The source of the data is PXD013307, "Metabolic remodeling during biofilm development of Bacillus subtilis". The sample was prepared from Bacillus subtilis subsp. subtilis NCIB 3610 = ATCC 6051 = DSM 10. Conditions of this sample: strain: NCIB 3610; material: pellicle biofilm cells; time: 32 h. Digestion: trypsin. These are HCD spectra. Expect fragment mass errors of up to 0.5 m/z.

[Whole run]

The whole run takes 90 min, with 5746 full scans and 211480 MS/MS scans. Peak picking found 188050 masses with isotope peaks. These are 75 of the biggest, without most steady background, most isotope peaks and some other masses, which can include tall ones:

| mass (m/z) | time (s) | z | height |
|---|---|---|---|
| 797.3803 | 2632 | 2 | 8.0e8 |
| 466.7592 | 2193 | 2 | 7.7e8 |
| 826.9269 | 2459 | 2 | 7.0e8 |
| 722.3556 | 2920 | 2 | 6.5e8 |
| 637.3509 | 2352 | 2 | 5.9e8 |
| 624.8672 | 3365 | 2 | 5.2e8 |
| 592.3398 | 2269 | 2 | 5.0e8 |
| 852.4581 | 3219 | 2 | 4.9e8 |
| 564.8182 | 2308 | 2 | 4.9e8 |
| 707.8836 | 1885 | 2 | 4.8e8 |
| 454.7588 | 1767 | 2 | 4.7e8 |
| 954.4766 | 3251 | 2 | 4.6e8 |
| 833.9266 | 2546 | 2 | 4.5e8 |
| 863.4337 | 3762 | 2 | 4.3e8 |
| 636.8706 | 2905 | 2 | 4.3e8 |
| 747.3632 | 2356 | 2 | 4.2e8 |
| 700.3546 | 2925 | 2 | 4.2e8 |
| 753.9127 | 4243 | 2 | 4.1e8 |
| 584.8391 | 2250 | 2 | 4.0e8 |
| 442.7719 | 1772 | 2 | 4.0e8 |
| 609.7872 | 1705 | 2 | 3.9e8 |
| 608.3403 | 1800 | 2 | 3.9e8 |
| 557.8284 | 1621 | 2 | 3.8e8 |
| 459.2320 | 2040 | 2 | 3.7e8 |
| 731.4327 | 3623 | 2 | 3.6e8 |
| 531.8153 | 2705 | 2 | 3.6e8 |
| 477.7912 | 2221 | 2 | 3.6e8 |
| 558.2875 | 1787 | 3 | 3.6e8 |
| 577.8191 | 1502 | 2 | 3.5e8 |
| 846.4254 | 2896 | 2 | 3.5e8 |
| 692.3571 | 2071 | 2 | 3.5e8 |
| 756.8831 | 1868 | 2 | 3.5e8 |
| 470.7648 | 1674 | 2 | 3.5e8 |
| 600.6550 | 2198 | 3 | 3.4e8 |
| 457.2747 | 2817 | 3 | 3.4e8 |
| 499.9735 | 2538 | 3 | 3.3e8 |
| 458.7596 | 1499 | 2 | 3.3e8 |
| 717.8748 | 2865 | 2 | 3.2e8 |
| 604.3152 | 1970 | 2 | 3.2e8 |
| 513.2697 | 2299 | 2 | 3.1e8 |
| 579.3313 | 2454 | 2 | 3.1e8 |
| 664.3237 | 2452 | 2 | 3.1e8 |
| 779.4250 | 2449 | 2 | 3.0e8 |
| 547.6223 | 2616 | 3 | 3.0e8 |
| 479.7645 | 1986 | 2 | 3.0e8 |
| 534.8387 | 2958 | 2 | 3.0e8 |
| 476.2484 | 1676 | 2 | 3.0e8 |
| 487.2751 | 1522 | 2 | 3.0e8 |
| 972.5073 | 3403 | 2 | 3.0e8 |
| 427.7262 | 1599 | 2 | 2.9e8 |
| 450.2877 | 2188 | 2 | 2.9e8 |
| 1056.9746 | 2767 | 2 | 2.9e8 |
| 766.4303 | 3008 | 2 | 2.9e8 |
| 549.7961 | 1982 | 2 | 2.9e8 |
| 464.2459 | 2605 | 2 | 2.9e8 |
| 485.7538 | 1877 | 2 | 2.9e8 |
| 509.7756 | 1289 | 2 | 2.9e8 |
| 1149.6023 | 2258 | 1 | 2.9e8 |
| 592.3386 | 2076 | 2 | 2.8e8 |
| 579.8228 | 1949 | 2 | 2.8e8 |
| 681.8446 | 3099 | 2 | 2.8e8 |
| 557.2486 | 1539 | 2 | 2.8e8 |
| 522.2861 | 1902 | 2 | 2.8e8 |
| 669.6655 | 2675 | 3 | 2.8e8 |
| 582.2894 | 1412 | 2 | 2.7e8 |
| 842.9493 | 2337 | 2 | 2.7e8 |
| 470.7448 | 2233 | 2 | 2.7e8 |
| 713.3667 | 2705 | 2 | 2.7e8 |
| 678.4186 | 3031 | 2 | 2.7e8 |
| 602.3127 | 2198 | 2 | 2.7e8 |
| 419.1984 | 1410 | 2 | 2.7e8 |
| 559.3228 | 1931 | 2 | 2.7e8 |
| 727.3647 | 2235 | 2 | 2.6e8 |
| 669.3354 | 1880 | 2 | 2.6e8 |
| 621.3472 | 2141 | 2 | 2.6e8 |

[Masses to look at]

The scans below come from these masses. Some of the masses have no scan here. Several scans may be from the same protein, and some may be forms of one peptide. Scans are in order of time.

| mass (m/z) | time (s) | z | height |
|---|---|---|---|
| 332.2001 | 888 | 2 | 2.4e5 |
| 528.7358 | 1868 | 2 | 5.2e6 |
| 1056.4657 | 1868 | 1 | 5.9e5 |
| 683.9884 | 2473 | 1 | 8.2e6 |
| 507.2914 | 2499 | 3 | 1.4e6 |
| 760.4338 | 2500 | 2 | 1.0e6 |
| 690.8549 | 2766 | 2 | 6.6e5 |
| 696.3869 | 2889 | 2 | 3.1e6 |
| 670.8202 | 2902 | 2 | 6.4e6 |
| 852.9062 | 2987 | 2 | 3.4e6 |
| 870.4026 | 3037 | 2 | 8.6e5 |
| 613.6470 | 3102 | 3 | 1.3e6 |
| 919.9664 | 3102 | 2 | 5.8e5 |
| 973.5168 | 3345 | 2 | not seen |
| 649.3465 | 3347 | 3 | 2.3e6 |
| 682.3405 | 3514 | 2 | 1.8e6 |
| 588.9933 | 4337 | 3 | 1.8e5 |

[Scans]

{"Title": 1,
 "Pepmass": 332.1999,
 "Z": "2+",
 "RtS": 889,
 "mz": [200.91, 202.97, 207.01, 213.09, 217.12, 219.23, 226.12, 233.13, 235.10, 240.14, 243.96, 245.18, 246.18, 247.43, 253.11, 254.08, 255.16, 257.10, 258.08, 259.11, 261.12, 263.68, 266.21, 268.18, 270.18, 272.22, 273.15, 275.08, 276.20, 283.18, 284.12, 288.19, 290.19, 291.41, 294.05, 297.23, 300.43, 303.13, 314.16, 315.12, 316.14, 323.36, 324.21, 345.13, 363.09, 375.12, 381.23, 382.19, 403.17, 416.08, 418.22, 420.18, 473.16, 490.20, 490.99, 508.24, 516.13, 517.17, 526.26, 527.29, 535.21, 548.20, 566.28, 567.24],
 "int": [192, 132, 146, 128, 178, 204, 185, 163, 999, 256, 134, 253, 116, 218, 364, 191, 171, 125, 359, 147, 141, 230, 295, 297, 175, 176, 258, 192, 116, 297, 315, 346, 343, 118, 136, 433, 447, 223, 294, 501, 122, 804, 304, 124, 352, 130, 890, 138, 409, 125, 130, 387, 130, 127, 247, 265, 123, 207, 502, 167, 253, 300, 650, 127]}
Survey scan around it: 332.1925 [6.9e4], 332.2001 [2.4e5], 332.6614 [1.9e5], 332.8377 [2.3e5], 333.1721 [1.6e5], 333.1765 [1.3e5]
Assignment: unknown

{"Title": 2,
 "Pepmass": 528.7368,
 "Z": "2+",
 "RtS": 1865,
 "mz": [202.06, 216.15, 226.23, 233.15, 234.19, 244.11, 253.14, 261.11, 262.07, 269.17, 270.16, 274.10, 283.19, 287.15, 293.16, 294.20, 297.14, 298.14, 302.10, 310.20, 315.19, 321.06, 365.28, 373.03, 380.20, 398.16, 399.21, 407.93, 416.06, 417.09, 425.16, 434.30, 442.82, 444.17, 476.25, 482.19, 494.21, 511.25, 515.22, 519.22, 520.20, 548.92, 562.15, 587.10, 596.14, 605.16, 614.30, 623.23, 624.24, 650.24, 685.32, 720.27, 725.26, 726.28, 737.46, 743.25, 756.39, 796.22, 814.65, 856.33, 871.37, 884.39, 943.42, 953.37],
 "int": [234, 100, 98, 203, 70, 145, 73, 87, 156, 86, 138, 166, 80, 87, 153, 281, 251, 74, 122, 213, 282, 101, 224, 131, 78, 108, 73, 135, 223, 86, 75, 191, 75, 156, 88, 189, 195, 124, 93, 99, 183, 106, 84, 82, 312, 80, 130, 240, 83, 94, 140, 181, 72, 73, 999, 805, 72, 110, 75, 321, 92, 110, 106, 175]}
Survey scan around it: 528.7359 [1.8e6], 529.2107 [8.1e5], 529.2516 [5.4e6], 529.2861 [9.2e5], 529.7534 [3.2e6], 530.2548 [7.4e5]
Assignment: DGFNEEAFK (99%)
Fragment ions: 294.20 y2, 302.10 b3-H2O, 365.28 y3, 434.30 b4, 442.82 y7++, 476.25 y4-H2O, 494.21 y4, 623.23 y5, 624.24 y5 iso1, 737.46 y6, 884.39 y7

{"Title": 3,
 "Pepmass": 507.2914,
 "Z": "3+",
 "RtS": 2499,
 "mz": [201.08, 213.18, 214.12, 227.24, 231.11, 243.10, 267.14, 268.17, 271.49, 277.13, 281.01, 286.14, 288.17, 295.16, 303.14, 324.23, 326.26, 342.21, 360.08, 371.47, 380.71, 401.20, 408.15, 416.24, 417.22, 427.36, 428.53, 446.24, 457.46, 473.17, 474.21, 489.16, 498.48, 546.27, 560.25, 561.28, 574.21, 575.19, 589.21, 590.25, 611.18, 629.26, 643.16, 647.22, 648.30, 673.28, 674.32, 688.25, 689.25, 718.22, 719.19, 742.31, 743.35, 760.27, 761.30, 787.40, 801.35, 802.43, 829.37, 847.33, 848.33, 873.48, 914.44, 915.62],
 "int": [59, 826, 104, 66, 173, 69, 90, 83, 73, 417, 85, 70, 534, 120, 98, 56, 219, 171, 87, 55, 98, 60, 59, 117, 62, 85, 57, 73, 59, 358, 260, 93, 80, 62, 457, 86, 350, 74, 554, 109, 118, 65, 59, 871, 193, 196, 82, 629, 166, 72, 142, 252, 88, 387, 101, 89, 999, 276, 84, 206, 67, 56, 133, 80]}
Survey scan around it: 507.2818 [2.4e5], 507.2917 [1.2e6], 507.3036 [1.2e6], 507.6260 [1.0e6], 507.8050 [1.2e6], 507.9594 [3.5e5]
Assignment: KAGLGFVSLSSGLQR (99%)
Fragment ions: 303.14 y2, 324.23 y6++, 380.71 y7++ or b8++, 416.24 y3, 473.17 y4, 546.27 a6, 560.25 y5, 561.28 y5 iso1, 574.21 b6, 575.19 b6 iso1, 629.26 y6-H2O, 647.22 y6, 648.30 y6 iso1, 673.28 b7 or b14++, 742.31 b8-H2O or y7-H2O, 760.27 y7, 761.30 y7 iso1, 829.37 y8-H2O, 847.33 y8, 848.33 y8 iso1, 873.48 b9

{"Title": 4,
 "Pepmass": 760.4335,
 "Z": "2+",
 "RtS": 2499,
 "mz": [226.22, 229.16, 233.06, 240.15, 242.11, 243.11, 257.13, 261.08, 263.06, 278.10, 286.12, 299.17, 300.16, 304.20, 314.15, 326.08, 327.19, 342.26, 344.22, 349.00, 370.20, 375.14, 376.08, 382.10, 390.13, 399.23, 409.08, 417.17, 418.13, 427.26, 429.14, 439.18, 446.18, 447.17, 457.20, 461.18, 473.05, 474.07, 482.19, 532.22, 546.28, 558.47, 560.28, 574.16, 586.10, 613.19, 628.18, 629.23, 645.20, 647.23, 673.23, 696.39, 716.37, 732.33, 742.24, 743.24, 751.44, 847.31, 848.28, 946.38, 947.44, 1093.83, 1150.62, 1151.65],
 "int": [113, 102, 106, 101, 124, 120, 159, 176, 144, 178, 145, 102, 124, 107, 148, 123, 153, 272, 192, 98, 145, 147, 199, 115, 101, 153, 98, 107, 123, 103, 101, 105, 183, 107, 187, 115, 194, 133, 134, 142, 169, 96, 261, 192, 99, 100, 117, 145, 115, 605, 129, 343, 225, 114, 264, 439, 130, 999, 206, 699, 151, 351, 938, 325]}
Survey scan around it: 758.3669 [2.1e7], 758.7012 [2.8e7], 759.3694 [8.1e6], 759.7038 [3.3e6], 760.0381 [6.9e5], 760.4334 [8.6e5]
The same neutral mass as scan 3, at another charge and at about the same time. Recurring here: scan 3's b6, y4, y5, y6 and y8.
Assignment: KAGLGFVSLSSGLQR (99%)
Fragment ions: 229.16 a3, 240.15 b3-NH3, 257.13 b3, 286.12 y2-NH3, 370.20 b4, 399.23 a5 or y3-NH3, 409.08 b5-H2O, 427.26 b5, 473.05 y4, 546.28 a6, 560.28 y5, 574.16 b6, 629.23 y6-H2O, 647.23 y6, 673.23 b7, 696.39 y14++, 742.24 b8-H2O or y7-H2O, 743.24 b8-NH3 or y7-NH3, 751.44 precursor-H2O++, 847.31 y8, 848.28 y8 iso1, 946.38 y9, 947.44 y9 iso1, 1093.83 y10, 1150.62 y11, 1151.65 y11 iso1

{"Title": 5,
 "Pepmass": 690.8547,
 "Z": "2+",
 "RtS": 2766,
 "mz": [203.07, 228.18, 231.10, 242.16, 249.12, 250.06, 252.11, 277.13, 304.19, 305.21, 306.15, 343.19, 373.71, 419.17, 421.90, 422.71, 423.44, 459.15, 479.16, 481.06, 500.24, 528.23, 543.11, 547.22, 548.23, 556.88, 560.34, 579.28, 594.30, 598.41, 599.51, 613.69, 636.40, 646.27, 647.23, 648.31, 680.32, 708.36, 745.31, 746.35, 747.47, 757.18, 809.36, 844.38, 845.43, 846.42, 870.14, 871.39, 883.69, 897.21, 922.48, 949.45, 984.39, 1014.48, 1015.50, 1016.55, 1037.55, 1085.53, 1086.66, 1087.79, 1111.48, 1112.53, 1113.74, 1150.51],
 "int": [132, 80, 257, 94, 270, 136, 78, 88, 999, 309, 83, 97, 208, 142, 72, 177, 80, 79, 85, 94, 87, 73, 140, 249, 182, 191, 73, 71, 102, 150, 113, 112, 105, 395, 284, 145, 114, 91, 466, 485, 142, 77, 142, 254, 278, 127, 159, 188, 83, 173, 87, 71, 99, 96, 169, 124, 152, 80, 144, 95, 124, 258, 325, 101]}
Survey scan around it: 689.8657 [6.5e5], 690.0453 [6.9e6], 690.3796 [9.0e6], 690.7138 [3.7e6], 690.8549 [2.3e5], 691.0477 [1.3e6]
Assignment: TELDIETYLQR (90%)
Fragment ions: 203.07 a2, 231.10 b2, 459.15 b4, 579.28 y4, 680.32 y5, 809.36 y6, 922.48 y7, 1037.55 y8, 1150.51 y9

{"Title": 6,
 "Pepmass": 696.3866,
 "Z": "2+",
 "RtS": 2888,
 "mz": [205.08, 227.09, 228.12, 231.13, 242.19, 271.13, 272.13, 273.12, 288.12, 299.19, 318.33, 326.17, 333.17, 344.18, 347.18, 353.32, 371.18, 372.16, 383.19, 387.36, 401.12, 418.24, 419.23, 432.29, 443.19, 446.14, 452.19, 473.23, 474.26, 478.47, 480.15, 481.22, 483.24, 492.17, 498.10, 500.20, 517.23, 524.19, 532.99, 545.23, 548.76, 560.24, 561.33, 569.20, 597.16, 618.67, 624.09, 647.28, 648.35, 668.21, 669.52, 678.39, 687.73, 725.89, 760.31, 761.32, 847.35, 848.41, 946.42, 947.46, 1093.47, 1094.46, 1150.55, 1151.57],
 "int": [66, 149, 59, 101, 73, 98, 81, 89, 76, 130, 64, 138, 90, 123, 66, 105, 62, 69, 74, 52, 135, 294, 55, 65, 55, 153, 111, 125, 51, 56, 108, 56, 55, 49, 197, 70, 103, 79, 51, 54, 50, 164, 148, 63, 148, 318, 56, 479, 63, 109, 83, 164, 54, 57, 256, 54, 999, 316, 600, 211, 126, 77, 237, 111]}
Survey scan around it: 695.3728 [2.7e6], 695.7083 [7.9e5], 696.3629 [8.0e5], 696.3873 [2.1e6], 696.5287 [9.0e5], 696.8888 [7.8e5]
Compared with scan 3, this peptide measures about 128.09 Da lighter. Shared peaks include that scan's y4, y5, y6, y7 and y8. Moved by the same mass: scan 3's b6 to 446.14 (b5 here).
Assignment: AGLGFVSLSSGLQR (99%)
Fragment ions: 242.19 b3, 271.13 a4, 299.19 b4, 418.24 a5, 446.14 b5, 473.23 y4, 474.26 y4 iso1, 517.23 a6, 545.23 b6, 560.24 y5, 647.28 y6, 648.35 y6 iso1, 760.31 y7, 761.32 y7 iso1, 847.35 y8, 848.41 y8 iso1, 946.42 y9, 947.46 y9 iso1, 1093.47 y10, 1094.46 y10 iso1, 1150.55 y11, 1151.57 y11 iso1

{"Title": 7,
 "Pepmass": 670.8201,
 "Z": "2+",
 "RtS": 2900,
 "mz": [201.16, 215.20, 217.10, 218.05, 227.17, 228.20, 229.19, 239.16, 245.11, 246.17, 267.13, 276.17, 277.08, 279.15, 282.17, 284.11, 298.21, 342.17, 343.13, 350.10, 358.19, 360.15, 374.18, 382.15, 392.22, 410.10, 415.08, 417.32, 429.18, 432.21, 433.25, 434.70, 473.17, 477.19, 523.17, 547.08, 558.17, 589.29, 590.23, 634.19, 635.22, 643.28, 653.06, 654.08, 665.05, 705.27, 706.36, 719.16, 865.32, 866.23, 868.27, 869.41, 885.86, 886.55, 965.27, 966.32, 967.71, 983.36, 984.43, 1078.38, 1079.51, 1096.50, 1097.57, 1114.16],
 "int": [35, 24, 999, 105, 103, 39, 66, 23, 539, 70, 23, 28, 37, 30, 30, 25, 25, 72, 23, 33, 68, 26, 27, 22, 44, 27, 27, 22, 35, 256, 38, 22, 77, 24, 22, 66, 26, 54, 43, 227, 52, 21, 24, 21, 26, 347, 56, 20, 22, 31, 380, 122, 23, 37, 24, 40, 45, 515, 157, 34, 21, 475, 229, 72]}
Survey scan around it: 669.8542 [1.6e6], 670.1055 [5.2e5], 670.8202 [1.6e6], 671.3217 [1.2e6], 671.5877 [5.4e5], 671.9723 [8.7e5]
Assignment: MLLDYASDWAR (99%)
Fragment ions: 217.10 a2, 227.17 b2-H2O, 245.11 b2, 358.19 b3, 432.21 y3, 433.25 y3 iso1, 434.70 y7++, 473.17 b4, 634.19 y5, 635.22 y5 iso1, 705.27 y6, 706.36 y6 iso1, 868.27 y7, 869.41 y7 iso1, 965.27 y8-H2O, 966.32 y8-NH3, 983.36 y8, 984.43 y8 iso1, 1096.50 y9, 1097.57 y9 iso1

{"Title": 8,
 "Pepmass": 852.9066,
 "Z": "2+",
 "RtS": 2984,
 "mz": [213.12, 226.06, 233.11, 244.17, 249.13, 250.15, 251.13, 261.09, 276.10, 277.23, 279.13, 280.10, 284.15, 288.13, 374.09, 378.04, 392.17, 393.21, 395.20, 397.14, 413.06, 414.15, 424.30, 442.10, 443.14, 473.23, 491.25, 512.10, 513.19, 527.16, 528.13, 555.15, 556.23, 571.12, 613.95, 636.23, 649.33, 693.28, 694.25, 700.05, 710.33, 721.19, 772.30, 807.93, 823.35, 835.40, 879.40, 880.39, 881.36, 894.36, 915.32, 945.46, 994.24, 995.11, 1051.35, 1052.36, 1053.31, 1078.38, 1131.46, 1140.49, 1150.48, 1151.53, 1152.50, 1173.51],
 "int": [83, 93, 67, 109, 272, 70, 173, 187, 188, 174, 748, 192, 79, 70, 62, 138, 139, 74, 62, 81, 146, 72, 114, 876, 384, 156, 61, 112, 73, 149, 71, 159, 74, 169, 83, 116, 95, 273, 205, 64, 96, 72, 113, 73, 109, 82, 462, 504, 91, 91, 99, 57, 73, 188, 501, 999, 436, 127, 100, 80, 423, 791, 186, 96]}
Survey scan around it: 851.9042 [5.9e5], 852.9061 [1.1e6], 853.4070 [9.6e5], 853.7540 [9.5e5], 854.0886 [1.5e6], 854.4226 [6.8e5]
Assignment: YDYIVGDWGYGQLR (99%)
Fragment ions: 251.13 a2, 261.09 b2-H2O, 279.13 b2, 288.13 y2, 442.10 b3, 473.23 y4, 527.16 a4, 555.15 b4, 556.23 b4 iso1, 636.23 b5-H2O or y5, 693.28 y6 or b6-H2O, 879.40 y7, 1051.35 y9, 1150.48 y10

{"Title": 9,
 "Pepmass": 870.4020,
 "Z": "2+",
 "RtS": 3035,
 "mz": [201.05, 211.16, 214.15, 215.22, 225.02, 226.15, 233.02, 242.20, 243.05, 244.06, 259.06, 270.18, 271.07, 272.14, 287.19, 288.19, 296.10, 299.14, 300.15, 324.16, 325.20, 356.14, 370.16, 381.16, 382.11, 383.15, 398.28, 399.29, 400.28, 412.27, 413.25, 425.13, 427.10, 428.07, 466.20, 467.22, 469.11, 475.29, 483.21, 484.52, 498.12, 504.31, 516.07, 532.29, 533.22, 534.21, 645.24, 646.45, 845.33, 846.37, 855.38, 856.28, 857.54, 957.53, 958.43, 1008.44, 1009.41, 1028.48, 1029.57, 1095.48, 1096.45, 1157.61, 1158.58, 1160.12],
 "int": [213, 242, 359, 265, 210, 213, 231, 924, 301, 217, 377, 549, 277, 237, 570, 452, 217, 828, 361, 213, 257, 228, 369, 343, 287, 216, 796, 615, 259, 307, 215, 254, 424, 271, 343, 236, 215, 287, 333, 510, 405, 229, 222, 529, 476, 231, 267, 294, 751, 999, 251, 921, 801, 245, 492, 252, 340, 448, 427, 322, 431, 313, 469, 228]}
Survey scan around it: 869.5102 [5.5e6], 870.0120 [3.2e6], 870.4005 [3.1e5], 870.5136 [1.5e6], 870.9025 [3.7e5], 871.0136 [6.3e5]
Assignment: EEWAESYPIMSELR (90%)
Fragment ions: 259.06 b2, 270.18 y2-H2O, 427.10 b3-H2O, 498.12 b4-H2O, 504.31 y4, 516.07 b4, 645.24 b5, 845.33 y7, 1008.44 y8, 1095.48 y9

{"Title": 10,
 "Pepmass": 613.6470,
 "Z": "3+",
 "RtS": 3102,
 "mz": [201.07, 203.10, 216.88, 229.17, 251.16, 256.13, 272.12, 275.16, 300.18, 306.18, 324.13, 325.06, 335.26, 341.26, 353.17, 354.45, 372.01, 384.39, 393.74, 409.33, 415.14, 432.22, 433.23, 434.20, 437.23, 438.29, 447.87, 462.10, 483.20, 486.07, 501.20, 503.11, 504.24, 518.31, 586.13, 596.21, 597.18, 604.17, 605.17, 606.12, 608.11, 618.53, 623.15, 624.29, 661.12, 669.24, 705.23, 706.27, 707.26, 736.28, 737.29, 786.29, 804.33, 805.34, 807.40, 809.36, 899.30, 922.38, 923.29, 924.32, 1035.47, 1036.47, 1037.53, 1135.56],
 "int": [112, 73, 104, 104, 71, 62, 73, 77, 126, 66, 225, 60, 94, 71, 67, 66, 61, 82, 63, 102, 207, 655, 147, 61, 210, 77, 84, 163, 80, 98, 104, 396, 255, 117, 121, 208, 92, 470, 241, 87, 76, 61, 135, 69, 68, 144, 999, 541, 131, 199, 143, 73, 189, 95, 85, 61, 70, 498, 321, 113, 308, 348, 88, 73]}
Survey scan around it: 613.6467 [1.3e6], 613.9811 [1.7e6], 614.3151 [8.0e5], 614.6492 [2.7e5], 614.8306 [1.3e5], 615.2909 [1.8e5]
Assignment: GEHLWIADLVTTAPC(cam)R (99%)
Fragment ions: 324.13 b3, 353.17 y6++, 415.14 y3-NH3, 432.22 y3, 433.23 y3 iso1, 437.23 b4, 438.29 b4 iso1, 462.10 b8++, 486.07 y4-NH3, 503.11 y4, 518.31 b9++, 586.13 y5-H2O, 604.17 y5, 618.53 b11++, 623.15 b5, 624.29 b5 iso1, 669.24 b12++, 705.23 y6, 706.27 y6 iso1, 736.28 b6, 786.29 y7-H2O, 804.33 y7, 805.34 y7 iso1, 807.40 b7, 922.38 b8, 923.29 b8 iso1, 1035.47 b9

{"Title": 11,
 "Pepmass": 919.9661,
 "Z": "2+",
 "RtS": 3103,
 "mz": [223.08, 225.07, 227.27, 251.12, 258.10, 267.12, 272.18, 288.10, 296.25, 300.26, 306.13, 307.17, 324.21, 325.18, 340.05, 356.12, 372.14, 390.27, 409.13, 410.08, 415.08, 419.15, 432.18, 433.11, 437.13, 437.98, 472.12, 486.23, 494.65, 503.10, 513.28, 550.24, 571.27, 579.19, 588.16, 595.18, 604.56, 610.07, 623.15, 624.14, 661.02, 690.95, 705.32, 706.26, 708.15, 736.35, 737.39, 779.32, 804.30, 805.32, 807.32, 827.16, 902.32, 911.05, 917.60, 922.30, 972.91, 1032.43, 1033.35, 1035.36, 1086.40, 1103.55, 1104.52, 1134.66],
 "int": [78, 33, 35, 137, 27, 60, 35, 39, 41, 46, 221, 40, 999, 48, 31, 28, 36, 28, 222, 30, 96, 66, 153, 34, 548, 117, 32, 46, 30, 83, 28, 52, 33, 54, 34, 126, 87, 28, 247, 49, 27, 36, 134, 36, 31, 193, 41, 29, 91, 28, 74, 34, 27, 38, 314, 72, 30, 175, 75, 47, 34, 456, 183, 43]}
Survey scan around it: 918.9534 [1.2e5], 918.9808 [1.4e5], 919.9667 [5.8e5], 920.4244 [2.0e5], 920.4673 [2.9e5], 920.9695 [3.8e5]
The same neutral mass as scan 10, in a different charge state and at about the same time. Recurring here: scan 10's b6, b7, b8, b9, y3, y4, y6 and y7.
Assignment: GEHLWIADLVTTAPC(cam)R (99%)
Fragment ions: 306.13 b3-H2O, 324.21 b3, 409.13 a4, 415.08 y3-NH3, 419.15 b4-H2O, 432.18 y3, 433.11 y3 iso1, 437.13 b4, 437.98 b4 iso1, 486.23 y4-NH3, 503.10 y4, 595.18 a5, 623.15 b5, 624.14 b5 iso1, 705.32 y6, 706.26 y6 iso1, 736.35 b6, 737.39 b6 iso1, 779.32 a7, 804.30 y7, 805.32 y7 iso1, 807.32 b7, 917.60 y8, 922.30 b8, 1032.43 y9, 1033.35 y9 iso1, 1035.36 b9, 1086.40 y10-NH3, 1103.55 y10, 1104.52 y10 iso1, 1134.66 b10

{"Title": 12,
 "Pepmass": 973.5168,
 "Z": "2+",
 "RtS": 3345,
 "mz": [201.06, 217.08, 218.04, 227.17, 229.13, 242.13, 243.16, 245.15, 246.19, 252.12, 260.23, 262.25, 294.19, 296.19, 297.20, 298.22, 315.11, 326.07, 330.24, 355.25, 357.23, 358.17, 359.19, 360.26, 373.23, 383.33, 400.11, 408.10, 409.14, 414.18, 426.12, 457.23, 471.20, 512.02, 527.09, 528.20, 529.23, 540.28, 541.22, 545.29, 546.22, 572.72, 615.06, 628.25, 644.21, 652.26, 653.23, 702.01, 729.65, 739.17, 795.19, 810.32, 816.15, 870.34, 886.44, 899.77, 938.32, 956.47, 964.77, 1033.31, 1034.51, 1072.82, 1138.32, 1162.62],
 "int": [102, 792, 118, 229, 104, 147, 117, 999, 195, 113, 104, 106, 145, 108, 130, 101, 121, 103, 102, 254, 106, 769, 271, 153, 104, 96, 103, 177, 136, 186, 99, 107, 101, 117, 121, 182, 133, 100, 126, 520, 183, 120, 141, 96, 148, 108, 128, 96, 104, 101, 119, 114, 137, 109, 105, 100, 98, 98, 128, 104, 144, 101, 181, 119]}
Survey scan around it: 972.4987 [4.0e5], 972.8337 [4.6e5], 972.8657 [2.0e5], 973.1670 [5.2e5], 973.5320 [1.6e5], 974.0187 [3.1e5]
Assignment: MILIQNAEFELVHNFK (99%)
Fragment ions: 217.08 a2, 227.17 b2-H2O, 245.15 b2, 294.19 y2, 330.24 a3, 358.17 b3, 359.19 b3 iso1, 408.10 y3, 471.20 b4, 528.20 y4-NH3, 545.29 y4, 546.22 y4 iso1, 644.21 y5, 886.44 y7, 964.77 precursor-H2O++, 1162.62 y9

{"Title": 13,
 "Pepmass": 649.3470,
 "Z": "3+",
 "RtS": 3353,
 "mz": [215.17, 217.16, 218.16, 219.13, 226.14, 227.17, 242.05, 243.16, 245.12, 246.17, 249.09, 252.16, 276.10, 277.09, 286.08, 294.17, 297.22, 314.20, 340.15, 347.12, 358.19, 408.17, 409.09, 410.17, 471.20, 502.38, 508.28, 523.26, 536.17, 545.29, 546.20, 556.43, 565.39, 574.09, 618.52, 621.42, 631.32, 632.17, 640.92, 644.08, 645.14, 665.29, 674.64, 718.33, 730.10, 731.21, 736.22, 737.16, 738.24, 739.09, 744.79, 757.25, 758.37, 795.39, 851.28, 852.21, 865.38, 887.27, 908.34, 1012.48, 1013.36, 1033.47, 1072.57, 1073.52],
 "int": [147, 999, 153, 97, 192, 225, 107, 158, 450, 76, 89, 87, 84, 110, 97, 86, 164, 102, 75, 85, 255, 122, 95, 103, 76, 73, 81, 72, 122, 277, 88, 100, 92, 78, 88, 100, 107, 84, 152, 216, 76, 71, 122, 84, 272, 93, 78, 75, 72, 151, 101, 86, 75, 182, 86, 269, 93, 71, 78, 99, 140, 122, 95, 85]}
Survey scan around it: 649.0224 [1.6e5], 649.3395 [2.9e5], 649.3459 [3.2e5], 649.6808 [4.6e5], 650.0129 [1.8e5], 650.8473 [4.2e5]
The same neutral mass as scan 12, at another charge and at about the same time. The peaks in common include that scan's b2, b3, b4, y2, y3 and y4.
Assignment: MILIQNAEFELVHNFK (99%)
Fragment ions: 217.16 a2, 245.12 b2, 276.10 y2-H2O, 277.09 y2-NH3, 294.17 y2, 340.15 b3-H2O, 358.19 b3, 408.17 y3, 471.20 b4, 545.29 y4, 546.20 y4 iso1, 665.29 y11-H2O++, 674.64 y11++, 795.39 y13++, 1033.47 y8

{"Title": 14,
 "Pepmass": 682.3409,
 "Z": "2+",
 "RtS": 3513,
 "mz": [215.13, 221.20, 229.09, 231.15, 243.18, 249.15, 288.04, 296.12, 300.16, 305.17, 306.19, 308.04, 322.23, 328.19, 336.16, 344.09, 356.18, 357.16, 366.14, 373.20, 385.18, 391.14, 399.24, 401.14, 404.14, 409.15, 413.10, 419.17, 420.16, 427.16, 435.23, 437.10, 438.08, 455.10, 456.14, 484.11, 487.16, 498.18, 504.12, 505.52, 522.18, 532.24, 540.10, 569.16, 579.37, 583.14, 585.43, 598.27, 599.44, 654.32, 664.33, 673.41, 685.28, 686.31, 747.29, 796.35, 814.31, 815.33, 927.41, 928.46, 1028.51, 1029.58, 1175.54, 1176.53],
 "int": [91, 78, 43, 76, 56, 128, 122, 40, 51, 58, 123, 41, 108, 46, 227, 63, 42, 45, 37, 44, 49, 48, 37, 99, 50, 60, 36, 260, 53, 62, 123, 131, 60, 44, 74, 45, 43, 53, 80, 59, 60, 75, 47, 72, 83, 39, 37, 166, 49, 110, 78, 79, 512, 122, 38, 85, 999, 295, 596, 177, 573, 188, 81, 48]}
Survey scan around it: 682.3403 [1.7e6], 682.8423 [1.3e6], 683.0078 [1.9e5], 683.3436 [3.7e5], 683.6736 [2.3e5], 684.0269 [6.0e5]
Assignment: MGFTIESYLFR (99%)
Fragment ions: 305.17 y2-NH3, 308.04 a3, 322.23 y2, 336.16 b3, 409.15 a4, 419.17 b4-H2O, 420.16 b4-H2O iso1, 435.23 y3, 437.10 b4, 522.18 a5, 532.24 b5-H2O, 579.37 y9-H2O++, 598.27 y4, 599.44 y4 iso1, 673.41 precursor-H2O++, 685.28 y5, 686.31 y5 iso1, 796.35 y6-H2O, 814.31 y6, 815.33 y6 iso1, 927.41 y7, 928.46 y7 iso1, 1028.51 y8, 1029.58 y8 iso1, 1175.54 y9, 1176.53 y9 iso1

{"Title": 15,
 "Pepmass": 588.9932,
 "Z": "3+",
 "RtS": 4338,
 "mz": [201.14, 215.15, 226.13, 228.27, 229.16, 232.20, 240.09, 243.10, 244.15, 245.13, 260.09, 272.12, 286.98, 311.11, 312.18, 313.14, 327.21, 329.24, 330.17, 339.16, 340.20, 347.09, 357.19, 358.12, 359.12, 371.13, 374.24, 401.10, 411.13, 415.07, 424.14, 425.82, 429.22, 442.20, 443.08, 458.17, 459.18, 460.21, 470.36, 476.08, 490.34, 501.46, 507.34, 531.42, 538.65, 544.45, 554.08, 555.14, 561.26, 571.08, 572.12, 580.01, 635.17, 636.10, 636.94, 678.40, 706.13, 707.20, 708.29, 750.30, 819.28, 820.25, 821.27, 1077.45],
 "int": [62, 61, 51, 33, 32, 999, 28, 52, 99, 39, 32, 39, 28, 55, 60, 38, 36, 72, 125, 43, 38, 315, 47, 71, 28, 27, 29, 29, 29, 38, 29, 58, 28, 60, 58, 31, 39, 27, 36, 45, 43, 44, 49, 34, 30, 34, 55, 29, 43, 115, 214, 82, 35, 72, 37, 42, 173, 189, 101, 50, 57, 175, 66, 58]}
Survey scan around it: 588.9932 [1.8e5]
Assignment: none found

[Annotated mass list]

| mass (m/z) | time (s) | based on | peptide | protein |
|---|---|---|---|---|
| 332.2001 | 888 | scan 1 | no label | - |
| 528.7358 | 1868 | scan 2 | DGFNEEAFK | yutD |
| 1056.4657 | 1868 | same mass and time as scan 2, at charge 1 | DGFNEEAFK | yutD |
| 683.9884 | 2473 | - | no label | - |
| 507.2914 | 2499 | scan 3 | KAGLGFVSLSSGLQR | yhdJ |
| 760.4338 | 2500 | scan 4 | KAGLGFVSLSSGLQR | yhdJ |
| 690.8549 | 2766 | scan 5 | TELDIETYLQR | yhdJ |
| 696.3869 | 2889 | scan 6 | AGLGFVSLSSGLQR | yhdJ |
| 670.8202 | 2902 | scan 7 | MLLDYASDWAR | yhdJ |
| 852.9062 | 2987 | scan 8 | YDYIVGDWGYGQLR | yutD |
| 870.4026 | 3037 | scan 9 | EEWAESYPIMSELR | yhdJ |
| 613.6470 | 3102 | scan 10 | GEHLWIADLVTTAPC(cam)R | yhdJ |
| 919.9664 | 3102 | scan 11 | GEHLWIADLVTTAPC(cam)R | yhdJ |
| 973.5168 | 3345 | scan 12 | MILIQNAEFELVHNFK | yutD |
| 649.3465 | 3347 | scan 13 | MILIQNAEFELVHNFK | yutD |
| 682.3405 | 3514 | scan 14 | MGFTIESYLFR | yhdJ |
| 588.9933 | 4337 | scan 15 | no label | - |

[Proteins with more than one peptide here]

- Scans 2, 8, 12 and 13: 3 peptides of Putative antitoxin YutD (yutD, O32127). These scans cover residues 1-25 and 35-48 of its 91 residues.
- Scans 3, 4, 5, 6, 7, 9, 10, 11 and 14: 7 peptides of Uncharacterized N-acetyltransferase YhdJ (yhdJ, O07579). These scans cover residues 11-35, 71-86, 93-118 and 129-139 of its 142 residues.